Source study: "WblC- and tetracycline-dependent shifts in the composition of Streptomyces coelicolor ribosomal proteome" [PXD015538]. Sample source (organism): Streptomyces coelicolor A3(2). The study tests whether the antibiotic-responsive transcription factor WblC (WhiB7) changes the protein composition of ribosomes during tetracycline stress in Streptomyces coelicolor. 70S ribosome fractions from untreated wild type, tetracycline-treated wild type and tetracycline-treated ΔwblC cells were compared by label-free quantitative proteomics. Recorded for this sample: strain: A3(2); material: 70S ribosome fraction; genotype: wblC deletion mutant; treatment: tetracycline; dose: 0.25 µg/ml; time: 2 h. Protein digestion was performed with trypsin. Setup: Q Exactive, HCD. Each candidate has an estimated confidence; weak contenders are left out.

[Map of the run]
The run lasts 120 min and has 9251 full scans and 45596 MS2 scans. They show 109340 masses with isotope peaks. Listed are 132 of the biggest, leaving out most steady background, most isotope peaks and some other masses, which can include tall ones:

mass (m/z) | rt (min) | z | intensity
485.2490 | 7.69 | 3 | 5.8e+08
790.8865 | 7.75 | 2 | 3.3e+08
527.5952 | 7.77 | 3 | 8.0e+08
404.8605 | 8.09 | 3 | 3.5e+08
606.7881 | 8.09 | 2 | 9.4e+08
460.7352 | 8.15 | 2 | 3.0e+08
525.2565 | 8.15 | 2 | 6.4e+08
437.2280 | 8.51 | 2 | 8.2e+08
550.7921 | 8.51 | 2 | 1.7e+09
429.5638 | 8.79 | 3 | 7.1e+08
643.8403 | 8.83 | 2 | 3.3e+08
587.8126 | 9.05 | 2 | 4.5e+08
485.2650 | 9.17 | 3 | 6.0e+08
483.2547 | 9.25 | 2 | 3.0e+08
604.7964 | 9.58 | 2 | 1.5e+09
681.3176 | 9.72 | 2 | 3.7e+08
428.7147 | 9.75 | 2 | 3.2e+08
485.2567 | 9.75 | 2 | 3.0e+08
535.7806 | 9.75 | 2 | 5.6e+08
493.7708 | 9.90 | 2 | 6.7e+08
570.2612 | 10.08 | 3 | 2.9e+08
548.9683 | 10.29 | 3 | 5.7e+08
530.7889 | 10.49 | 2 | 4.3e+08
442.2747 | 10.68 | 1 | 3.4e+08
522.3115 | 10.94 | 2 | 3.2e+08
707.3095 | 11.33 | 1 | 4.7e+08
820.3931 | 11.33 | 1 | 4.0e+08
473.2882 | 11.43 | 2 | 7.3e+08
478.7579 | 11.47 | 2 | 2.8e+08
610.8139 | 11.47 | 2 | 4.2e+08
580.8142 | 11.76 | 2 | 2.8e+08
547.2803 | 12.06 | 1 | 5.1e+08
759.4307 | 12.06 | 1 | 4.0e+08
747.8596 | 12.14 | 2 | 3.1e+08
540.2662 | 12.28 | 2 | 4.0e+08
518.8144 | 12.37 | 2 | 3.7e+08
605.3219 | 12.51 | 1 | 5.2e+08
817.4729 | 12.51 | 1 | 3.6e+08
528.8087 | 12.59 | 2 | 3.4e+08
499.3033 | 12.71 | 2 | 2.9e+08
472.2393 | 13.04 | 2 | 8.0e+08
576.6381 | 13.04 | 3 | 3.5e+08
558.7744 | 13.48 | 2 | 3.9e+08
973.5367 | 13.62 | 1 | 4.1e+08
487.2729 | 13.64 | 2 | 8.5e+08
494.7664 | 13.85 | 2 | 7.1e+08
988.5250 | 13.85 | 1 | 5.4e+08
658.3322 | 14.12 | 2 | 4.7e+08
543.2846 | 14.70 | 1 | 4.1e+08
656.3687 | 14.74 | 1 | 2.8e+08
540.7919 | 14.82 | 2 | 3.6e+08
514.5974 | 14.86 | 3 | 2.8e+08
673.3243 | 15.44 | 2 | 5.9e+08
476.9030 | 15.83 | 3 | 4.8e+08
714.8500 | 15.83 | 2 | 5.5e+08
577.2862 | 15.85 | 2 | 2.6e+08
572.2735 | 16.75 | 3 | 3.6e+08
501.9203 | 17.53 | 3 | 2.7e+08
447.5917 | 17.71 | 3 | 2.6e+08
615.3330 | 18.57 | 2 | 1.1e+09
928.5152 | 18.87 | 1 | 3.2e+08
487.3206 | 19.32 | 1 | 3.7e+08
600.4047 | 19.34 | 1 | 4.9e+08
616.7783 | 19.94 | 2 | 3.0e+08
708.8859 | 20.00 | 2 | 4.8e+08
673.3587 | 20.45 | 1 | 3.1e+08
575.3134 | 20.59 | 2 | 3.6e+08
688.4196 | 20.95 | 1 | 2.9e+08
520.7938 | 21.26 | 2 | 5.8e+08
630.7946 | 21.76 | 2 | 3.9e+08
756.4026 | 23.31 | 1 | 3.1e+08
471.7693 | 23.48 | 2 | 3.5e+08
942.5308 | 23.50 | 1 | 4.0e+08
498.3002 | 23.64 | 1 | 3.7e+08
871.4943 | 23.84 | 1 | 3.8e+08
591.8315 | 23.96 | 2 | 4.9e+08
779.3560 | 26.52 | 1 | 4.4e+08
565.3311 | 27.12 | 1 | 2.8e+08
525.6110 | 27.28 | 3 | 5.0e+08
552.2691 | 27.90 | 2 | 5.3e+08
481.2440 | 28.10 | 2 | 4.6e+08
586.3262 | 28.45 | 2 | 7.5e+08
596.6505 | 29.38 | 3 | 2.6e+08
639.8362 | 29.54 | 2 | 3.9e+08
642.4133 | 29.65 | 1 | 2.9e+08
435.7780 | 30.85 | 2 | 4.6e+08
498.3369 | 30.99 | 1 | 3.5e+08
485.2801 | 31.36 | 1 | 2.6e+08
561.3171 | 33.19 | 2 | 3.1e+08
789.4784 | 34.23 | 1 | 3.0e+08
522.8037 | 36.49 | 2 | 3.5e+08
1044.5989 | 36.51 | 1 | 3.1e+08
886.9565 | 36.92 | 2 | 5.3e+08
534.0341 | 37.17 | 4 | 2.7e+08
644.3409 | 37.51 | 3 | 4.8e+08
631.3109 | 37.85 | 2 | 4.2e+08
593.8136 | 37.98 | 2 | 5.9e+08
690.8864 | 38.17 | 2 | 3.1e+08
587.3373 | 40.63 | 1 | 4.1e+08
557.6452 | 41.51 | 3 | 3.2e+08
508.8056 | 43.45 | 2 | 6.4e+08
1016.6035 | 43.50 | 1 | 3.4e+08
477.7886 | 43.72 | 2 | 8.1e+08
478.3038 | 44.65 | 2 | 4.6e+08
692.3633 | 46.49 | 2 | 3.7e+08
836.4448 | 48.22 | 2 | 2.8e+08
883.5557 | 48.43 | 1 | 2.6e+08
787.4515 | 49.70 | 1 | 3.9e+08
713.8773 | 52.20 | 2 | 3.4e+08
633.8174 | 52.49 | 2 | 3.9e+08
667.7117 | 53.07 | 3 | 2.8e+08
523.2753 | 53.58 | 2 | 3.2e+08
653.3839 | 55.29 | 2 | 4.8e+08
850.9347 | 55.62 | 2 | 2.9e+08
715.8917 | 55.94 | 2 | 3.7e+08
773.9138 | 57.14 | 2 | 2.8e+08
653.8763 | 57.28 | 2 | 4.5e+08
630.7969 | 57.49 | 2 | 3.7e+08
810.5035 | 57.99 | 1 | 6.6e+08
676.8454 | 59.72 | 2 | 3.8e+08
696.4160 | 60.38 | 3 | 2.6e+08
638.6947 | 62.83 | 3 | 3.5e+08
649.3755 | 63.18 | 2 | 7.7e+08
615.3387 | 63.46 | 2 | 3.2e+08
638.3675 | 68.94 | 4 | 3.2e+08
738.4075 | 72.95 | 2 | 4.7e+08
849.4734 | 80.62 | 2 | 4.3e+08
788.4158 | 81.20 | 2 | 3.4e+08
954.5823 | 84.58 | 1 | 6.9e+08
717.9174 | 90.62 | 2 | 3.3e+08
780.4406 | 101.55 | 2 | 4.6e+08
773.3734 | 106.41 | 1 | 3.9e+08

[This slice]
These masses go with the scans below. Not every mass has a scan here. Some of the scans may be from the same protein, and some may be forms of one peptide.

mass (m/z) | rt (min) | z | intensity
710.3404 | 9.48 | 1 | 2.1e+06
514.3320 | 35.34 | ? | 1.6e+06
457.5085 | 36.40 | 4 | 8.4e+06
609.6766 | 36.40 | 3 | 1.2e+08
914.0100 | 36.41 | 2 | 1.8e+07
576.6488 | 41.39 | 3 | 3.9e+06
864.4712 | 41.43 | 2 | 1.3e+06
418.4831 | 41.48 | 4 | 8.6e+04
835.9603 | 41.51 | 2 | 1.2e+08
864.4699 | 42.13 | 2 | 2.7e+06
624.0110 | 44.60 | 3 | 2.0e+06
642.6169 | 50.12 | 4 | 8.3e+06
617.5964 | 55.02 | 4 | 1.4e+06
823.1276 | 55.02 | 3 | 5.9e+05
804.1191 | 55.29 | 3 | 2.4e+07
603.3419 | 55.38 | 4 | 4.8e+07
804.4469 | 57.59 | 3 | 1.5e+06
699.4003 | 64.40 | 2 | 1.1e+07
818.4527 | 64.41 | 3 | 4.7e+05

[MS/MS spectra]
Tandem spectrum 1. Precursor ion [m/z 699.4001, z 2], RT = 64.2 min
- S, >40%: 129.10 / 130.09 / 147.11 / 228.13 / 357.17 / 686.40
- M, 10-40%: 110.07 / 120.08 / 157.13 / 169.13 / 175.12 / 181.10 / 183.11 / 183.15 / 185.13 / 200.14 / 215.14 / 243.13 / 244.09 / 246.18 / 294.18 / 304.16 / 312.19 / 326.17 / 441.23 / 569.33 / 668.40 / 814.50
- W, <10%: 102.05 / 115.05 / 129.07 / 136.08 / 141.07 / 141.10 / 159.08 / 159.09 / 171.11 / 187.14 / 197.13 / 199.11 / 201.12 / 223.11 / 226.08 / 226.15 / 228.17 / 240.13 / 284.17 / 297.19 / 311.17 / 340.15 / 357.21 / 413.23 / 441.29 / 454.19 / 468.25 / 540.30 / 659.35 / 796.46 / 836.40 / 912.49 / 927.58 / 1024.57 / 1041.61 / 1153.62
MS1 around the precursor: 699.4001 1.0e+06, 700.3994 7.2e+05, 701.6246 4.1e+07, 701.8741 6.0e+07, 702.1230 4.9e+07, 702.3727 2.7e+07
First choice: [Carbamyl]-ALENIKPTLEVK (fairly high)
Protein: Small ribosomal subunit protein uS7 (rspG, Q9L0K4)
Fragment annotation:
147.11 y1
246.18 y2
686.40 y6
814.50 y7
927.58 y8
1041.61 y9
115.05 b1
228.13 b2
357.17 b3
129.10 y1-H2O
130.09 y1-NH3
228.17 y2-H2O
357.21 y3-H2O
668.40 y6-H2O
454.19 b4-NH3
200.14 a2
294.18 int PTL-H2O
312.19 int PTL
441.23 int PTLE
540.30 int PTLEV
102.05 imm. E

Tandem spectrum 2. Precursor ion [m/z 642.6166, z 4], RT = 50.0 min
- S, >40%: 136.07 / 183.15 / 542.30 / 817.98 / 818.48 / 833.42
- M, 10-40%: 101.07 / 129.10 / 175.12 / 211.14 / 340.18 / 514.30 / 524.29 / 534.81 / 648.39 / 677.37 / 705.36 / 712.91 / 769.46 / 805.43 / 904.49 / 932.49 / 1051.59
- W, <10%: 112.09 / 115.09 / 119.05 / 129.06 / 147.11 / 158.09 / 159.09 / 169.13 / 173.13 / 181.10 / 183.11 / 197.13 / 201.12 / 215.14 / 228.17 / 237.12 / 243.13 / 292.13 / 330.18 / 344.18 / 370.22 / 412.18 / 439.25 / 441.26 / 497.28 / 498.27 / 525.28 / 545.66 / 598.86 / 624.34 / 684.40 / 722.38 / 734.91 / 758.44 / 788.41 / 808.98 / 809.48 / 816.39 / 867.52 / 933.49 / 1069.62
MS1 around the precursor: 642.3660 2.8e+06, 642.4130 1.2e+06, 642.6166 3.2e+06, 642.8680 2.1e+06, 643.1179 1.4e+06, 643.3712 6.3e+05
First choice: RVGGATYQVPIEVKPGRANTLALR at M+1 (high)
Protein: Small ribosomal subunit protein uS7 (rspG, Q9L0K4)
Fragment annotation:
175.12 y1
758.44 y7
534.81 y10++
598.86 y11++
648.39 y12++
712.91 y13++
769.46 y14++
817.98 y15++
545.66 y15+++
867.52 y16++
370.22 b4
441.26 b5
542.30 b6
705.36 b7
833.42 b8
932.49 b9
158.09 y1-NH3
1051.59 y10-NH3
808.98 y15-H2O++
524.29 b6-H2O
344.18 b7-H2O++
816.39 b8-NH3
514.30 a6
677.37 a7
805.43 a8
904.49 a9
129.06 int GA
169.13 int VP-CO
183.15 int PI-CO
197.13 int VP
211.14 int PI
215.14 int TL
228.17 int VK
243.13 int IE
292.13 int YQ
340.18 int PIE
439.25 int VPIE
101.07 imm. Q
112.09 imm. R-NH3
136.07 imm. Y
809.48 y15-H2O++ 13C
818.48 y15++ 13C

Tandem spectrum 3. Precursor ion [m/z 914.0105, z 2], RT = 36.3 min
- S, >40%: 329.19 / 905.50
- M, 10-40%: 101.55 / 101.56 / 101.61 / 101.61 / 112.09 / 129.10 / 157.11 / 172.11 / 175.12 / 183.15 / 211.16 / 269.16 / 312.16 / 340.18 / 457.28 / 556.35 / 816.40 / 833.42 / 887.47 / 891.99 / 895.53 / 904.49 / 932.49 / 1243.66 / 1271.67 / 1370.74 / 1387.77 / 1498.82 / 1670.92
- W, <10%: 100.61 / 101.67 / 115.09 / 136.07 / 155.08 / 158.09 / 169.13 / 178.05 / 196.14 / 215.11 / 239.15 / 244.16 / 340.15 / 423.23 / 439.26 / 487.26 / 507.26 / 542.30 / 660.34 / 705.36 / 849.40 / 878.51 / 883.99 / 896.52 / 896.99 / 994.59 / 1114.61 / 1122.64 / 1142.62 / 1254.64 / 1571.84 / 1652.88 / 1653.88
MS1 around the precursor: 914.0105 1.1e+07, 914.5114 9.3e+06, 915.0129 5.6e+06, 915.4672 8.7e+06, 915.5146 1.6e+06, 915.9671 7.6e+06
First choice: RVGGATYQVPIEVKPGR (high)
Protein: Small ribosomal subunit protein uS7 (rspG, Q9L0K4)
Fragment annotation:
175.12 y1
329.19 y3
457.28 y4
556.35 y5
895.53 y8
994.59 y9
1122.64 y10
1571.84 y15
1670.92 y16
542.30 b6
705.36 b7
833.42 b8
932.49 b9
1142.62 b11
1271.67 b12
1370.74 b13
1498.82 b14
1652.88 b16
157.11 y1-H2O
158.09 y1-NH3
215.11 y2-NH3
312.16 y3-NH3
878.51 y8-NH3
439.26 y8-H2O++
1653.88 y16-NH3
239.15 b2-NH3
816.40 b8-NH3
1254.64 b12-NH3
904.49 a9
905.50 precursor-NH3++
155.08 int PG
340.18 int PIE
112.09 imm. R-NH3
136.07 imm. Y

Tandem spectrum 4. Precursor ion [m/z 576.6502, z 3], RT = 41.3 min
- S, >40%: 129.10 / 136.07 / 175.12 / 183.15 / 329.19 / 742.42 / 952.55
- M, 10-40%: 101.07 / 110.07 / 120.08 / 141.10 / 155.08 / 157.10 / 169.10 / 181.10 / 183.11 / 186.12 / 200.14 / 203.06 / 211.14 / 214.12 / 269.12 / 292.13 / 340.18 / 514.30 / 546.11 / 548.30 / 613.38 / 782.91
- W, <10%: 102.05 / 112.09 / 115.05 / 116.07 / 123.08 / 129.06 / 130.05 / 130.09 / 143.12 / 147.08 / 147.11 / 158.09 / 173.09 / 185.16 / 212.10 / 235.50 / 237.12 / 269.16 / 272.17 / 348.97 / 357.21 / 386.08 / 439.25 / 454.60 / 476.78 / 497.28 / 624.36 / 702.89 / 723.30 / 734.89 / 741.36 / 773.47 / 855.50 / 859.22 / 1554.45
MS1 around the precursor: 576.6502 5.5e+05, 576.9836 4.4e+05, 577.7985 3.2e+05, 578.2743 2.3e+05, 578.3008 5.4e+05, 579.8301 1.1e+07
First choice: VGGATYQVPIEVK[Carbamidomethyl]PGR (fairly high)
Protein: Small ribosomal subunit protein uS7 (rspG, Q9L0K4)
Fragment annotation:
175.12 y1
329.19 y3
514.30 y4
613.38 y5
742.42 y6
855.50 y7
952.55 y8
476.78 y8++
157.10 b2
214.12 b3
158.09 y1-NH3
497.28 y4-NH3
129.10 a2
186.12 a3
115.05 int GG
129.06 int GA
155.08 int PG
173.09 int AT
183.15 int PI-CO
211.14 int PI
292.13 int YQ
340.18 int PIE
439.25 int VPIE
101.07 imm. Q
102.05 imm. E
112.09 imm. R-NH3
136.07 imm. Y

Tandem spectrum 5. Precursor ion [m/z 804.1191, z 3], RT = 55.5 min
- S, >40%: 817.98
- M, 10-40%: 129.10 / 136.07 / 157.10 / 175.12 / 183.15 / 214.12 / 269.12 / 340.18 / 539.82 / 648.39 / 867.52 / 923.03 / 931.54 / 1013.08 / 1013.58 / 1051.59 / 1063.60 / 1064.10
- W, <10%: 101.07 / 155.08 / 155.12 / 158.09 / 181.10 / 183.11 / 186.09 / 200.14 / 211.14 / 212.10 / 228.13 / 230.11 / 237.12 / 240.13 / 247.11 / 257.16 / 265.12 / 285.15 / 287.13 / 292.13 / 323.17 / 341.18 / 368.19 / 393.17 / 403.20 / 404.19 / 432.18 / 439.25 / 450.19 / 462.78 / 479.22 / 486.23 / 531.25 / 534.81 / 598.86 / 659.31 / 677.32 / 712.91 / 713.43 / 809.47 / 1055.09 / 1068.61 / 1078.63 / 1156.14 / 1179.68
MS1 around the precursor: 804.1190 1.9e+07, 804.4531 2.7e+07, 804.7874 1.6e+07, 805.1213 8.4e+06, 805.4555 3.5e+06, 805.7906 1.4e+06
Relative to scan 4, the neutral mass is about 682.41 Da heavier. The peaks in common include that scan's b2, b3 and y1. Shifted by that mass, divided by the ion's charge: that scan's y8++ to 817.98 (y15++ here).
First choice: VGGATYQVPIEVKPGRANTLALR (high)
Protein: Small ribosomal subunit protein uS7 (rspG, Q9L0K4)
Fragment annotation:
175.12 y1
1068.61 y10
534.81 y10++
598.86 y11++
648.39 y12++
712.91 y13++
817.98 y15++
867.52 y16++
931.54 y17++
1013.08 y18++
1063.60 y19++
1156.14 y22++
157.10 b2
214.12 b3
285.15 b4
677.32 b7
158.09 y1-NH3
1051.59 y10-NH3
1179.68 y11-NH3
809.47 y15-NH3++
923.03 y17-NH3++
1055.09 y19-NH3++
368.19 b5-H2O
531.25 b6-H2O
659.31 b7-H2O
129.10 a2
257.16 a4
155.08 int PG
183.15 int PI-CO
186.09 int AN
200.14 int QV-CO
211.14 int PI
212.10 int GAT-H2O
228.13 int QV
230.11 int GAT
237.12 int TY-CO
247.11 int TY-H2O
265.12 int TY
269.12 int ANT-H2O
287.13 int ANT
292.13 int YQ
340.18 int PIE
393.17 int TYQ
439.25 int VPIE
101.07 imm. Q
136.07 imm. Y
1013.58 y18++ 13C
1064.10 y19++ 13C

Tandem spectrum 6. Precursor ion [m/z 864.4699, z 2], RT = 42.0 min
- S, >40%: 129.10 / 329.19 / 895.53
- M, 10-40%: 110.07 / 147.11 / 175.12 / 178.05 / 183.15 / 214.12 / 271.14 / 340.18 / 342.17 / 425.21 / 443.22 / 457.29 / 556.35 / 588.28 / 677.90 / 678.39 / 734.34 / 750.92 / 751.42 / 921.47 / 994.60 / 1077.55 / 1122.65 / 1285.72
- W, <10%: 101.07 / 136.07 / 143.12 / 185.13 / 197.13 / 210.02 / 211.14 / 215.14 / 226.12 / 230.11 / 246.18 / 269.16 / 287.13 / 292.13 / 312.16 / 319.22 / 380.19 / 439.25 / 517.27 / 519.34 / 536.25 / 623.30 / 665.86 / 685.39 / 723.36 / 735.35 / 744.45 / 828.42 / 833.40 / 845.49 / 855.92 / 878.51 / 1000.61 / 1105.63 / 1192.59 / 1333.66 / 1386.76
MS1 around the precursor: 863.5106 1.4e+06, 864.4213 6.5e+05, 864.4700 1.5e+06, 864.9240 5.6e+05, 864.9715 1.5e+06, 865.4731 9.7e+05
Compared with scan 3, this peptide measures about 99.08 Da lighter. The peaks in common include that scan's y1, y3, y4, y5, y8, y9 and y10. Shifted by that mass: that scan's b6 to 443.22 (b5 here), b8 to 734.34 (b7 here), b9 to 833.40 (b8 here).
First choice: [Carbamidomethyl]-VGGATYQVPIEVKPGR (medium)
Protein: Small ribosomal subunit protein uS7 (rspG, Q9L0K4), if the peptide is right
Fragment annotation:
175.12 y1
329.19 y3
457.29 y4
556.35 y5
685.39 y6
895.53 y8
994.60 y9
1122.65 y10
1285.72 y11
1386.76 y12
214.12 b2
271.14 b3
342.17 b4
443.22 b5
734.34 b7
833.40 b8
312.16 y3-NH3
878.51 y8-NH3
1105.63 y10-NH3
425.21 b5-H2O
588.28 b6-H2O
129.10 a1
183.15 int PI-CO
197.13 int VP
211.14 int PI
230.11 int GAT
287.13 int GGAT
292.13 int YQ
340.18 int PIE
439.25 int VPIE
101.07 imm. Q
136.07 imm. Y

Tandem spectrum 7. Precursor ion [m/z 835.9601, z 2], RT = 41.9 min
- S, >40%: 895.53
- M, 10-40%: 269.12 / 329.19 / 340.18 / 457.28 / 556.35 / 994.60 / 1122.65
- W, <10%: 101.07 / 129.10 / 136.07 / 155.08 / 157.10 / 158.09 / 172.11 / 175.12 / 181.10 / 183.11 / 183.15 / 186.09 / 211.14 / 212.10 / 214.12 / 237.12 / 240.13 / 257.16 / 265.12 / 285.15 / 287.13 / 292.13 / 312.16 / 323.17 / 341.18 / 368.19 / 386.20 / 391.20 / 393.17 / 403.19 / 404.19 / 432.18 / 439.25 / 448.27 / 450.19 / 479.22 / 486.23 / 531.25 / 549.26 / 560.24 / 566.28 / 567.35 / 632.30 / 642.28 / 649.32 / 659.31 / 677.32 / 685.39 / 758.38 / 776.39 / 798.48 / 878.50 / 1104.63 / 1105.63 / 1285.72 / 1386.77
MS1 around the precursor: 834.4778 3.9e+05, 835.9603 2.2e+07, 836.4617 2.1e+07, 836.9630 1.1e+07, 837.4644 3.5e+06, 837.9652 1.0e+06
Relative to scan 4, the neutral mass is about 57.02 Da lighter. Shared peaks include scan 4's b2, b3, y1 and y3. Shifted by that mass: that scan's y4 to 457.28, y5 to 556.35, y6 to 685.39, y7 to 798.48, y8 to 895.53.
First choice: VGGATYQVPIEVKPGR (high)
Protein: Small ribosomal subunit protein uS7 (rspG, Q9L0K4)
Fragment annotation:
175.12 y1
329.19 y3
457.28 y4
556.35 y5
685.39 y6
798.48 y7
895.53 y8
448.27 y8++
994.60 y9
1122.65 y10
1285.72 y11
1386.77 y12
157.10 b2
214.12 b3
285.15 b4
386.20 b5
549.26 b6
677.32 b7
776.39 b8
158.09 y1-NH3
312.16 y3-NH3
878.50 y8-NH3
1105.63 y10-NH3
368.19 b5-H2O
531.25 b6-H2O
659.31 b7-H2O
758.38 b8-H2O
129.10 a2
257.16 a4
649.32 a7
155.08 int PG
183.15 int PI-CO
186.09 int GGA
211.14 int PI
237.12 int TY-CO
265.12 int TY
287.13 int GGAT
292.13 int YQ
340.18 int PIE
391.20 int YQV
393.17 int TYQ
439.25 int VPIE
567.35 int PIEVK
101.07 imm. Q
136.07 imm. Y

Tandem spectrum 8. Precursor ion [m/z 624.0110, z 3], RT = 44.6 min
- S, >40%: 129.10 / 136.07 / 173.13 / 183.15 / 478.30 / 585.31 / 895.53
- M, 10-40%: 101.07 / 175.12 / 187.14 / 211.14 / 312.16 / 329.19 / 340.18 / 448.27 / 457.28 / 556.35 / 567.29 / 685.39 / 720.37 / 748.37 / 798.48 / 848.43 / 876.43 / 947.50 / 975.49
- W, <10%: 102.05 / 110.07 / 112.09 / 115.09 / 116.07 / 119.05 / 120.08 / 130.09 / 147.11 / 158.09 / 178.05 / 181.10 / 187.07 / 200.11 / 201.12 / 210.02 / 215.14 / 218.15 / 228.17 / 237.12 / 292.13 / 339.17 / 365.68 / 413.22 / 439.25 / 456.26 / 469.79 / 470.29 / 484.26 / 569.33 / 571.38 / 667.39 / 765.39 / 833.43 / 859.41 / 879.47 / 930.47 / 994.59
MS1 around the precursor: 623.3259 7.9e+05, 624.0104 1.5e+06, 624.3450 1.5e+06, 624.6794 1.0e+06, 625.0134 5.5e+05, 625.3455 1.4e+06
Relative to scan 3, this peptide measures about 43.00 Da heavier. The peaks in common include that scan's y1, y3, y4, y5, y8 and y9. Shifted by that mass: that scan's b6 to 585.31, b7 to 748.37, b8 to 876.43, b9 to 975.49.
First choice: [Carbamyl]-RVGGATYQVPIEVKPGR (fairly high)
Protein: Small ribosomal subunit protein uS7 (rspG, Q9L0K4)
Fragment annotation:
175.12 y1
329.19 y3
457.28 y4
556.35 y5
685.39 y6
798.48 y7
895.53 y8
448.27 y8++
994.59 y9
200.11 b1
413.22 b4
484.26 b5
585.31 b6
748.37 b7
876.43 b8
975.49 b9
158.09 y1-NH3
312.16 y3-NH3
667.39 y6-H2O
339.17 b3-NH3
567.29 b6-H2O
365.68 b7-H2O++
859.41 b8-NH3
848.43 a8
947.50 a9
183.15 int PI-CO
211.14 int PI
228.17 int VK
292.13 int YQ
340.18 int PIE
439.25 int VPIE
470.29 int IEVK
101.07 imm. Q
102.05 imm. E
112.09 imm. R-NH3
136.07 imm. Y

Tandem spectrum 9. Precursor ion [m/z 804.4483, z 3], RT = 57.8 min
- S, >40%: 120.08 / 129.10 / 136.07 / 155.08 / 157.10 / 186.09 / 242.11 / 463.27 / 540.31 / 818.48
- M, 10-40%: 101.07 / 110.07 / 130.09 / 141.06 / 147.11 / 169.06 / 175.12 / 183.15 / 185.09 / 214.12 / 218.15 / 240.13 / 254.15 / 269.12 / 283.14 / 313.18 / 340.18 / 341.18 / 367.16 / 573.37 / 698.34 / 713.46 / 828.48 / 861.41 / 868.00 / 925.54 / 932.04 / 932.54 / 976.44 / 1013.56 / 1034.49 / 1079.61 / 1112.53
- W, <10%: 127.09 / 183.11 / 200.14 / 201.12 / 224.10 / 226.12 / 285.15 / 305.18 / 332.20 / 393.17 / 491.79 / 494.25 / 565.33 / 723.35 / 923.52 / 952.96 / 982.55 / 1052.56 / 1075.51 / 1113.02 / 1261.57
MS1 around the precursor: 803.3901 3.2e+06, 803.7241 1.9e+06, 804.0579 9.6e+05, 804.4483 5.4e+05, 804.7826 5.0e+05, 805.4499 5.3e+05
Compared with scan 5, the neutral mass is about 0.99 Da heavier. Recurring here: scan 5's b2, b3, b4 and y1. Moved by the same mass, divided by the ion's charge: that scan's y15++ to 818.48, y16++ to 868.00, y17++ to 932.04, y18++ to 1013.56.
First choice: VGGATYQVPIEVKPGRAN[Deamidated]TLALR (medium)
Protein: Small ribosomal subunit protein uS7 (rspG, Q9L0K4), if the peptide is right
Fragment annotation:
175.12 y1
573.37 y5
818.48 y15++
868.00 y16++
932.04 y17++
1013.56 y18++
157.10 b2
214.12 b3
285.15 b4
1052.56 y10-NH3
923.52 y17-NH3++
129.10 a2
186.09 int GGA
340.18 int PIE
393.17 int TYQ
101.07 imm. Q
136.07 imm. Y
932.54 y17++ 13C

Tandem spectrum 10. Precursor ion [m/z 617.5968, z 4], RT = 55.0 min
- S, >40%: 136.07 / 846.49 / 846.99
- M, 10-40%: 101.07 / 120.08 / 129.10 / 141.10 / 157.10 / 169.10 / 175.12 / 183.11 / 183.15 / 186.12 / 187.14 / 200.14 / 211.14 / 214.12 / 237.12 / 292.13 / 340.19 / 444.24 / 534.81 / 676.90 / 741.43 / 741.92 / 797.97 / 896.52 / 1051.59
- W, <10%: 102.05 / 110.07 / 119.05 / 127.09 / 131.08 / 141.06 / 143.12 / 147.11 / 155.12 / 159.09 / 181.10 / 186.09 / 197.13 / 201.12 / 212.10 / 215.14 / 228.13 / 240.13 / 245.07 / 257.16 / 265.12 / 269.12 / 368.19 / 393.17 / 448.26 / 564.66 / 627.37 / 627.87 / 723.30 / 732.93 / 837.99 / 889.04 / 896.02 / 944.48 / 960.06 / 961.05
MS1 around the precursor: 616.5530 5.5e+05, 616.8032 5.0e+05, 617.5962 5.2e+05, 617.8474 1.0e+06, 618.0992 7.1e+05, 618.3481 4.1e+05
Relative to scan 5, the neutral mass is about 57.02 Da heavier. Recurring here: scan 5's b2, b3, y1 and y10++. Shifted by that mass, divided by the ion's charge: scan 5's y11++ to 627.37, y12++ to 676.90, y13++ to 741.43, y15++ to 846.49, y16++ to 896.02.
First choice: VGGATYQVPIEVK[Carbamidomethyl]PGRANTLALR (fairly high)
Protein: Small ribosomal subunit protein uS7 (rspG, Q9L0K4)
Fragment annotation:
175.12 y1
534.81 y10++
627.37 y11++
676.90 y12++
741.43 y13++
797.97 y14++
846.49 y15++
564.66 y15+++
896.02 y16++
960.06 y17++
157.10 b2
214.12 b3
1051.59 y10-NH3
837.99 y15-NH3++
368.19 b5-H2O
129.10 a2
186.12 a3
183.15 int PI-CO
186.09 int AN
187.14 int TL-CO
197.13 int VP
200.14 int QV-CO
211.14 int PI
215.14 int TL
228.13 int QV
237.12 int TY-CO
265.12 int TY
292.13 int YQ
340.19 int PIE
393.17 int TYQ
101.07 imm. Q
102.05 imm. E
136.07 imm. Y
846.99 y15++ 13C

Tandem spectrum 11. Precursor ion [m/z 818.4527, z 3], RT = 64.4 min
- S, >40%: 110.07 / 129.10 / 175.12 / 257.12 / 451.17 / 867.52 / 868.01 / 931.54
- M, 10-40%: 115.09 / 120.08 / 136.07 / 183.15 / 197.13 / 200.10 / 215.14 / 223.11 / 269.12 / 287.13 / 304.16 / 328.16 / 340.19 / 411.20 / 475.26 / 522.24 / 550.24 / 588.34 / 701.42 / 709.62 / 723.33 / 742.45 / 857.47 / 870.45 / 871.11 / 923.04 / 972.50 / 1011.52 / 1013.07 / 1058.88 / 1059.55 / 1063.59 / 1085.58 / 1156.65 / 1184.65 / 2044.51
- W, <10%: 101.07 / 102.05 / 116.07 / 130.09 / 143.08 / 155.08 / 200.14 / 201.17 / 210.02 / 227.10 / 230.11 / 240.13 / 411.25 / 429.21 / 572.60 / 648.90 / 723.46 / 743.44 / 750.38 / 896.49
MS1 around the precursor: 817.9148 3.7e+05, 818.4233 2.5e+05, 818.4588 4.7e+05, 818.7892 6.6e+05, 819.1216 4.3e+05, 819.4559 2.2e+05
First choice: [Carbamyl]-VGGATYQVPIEVKPGRANTLALR (low)
Protein: Small ribosomal subunit protein uS7 (rspG, Q9L0K4), if the peptide is right
Fragment annotation:
175.12 y1
867.52 y16++
931.54 y17++
1013.07 y18++
1063.59 y19++
143.08 b1
200.10 b2
257.12 b3
328.16 b4
429.21 b5
923.04 y17-NH3++
411.20 b5-H2O
1011.52 b10-H2O
115.09 a1
230.11 int GAT
269.12 int ANT-H2O
287.13 int ANT
340.19 int PIE
101.07 imm. Q
102.05 imm. E
136.07 imm. Y

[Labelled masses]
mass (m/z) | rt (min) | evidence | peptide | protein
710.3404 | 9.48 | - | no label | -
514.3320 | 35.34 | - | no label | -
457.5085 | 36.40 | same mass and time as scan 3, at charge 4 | RVGGATYQVPIEVKPGR | rspG
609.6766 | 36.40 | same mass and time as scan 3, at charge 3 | RVGGATYQVPIEVKPGR | rspG
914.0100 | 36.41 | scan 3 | RVGGATYQVPIEVKPGR | rspG
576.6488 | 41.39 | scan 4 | VGGATYQVPIEVK[Carbamidomethyl]PGR | rspG
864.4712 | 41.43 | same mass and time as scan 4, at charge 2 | VGGATYQVPIEVK[Carbamidomethyl]PGR | rspG
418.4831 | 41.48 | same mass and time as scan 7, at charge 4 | VGGATYQVPIEVKPGR | rspG
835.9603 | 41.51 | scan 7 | VGGATYQVPIEVKPGR | rspG
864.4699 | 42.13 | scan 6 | [Carbamidomethyl]-VGGATYQVPIEVKPGR (uncertain) | rspG, if the peptide is right
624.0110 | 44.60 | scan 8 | [Carbamyl]-RVGGATYQVPIEVKPGR | rspG
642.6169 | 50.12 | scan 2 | RVGGATYQVPIEVKPGRANTLALR at M+1 | rspG
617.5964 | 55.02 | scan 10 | VGGATYQVPIEVK[Carbamidomethyl]PGRANTLALR | rspG
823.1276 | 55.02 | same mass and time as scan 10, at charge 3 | VGGATYQVPIEVK[Carbamidomethyl]PGRANTLALR | rspG
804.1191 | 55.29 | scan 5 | VGGATYQVPIEVKPGRANTLALR | rspG
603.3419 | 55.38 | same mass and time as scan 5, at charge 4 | VGGATYQVPIEVKPGRANTLALR | rspG
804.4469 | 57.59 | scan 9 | VGGATYQVPIEVKPGRAN[Deamidated]TLALR (uncertain) | rspG, if the peptide is right
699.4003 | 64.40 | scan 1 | [Carbamyl]-ALENIKPTLEVK | rspG
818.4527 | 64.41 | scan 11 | [Carbamyl]-VGGATYQVPIEVKPGRANTLALR (only a guess) | rspG, if the peptide is right

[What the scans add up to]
- Scans 1, 2, 3, 4, 5, 7, 8 and 10: 5 peptides of Small ribosomal subunit protein uS7 (rspG, Q9L0K4). These scans cover residues 65-76 and 79-102 of its 156 residues. Scans 6, 9 and 11 may belong here too.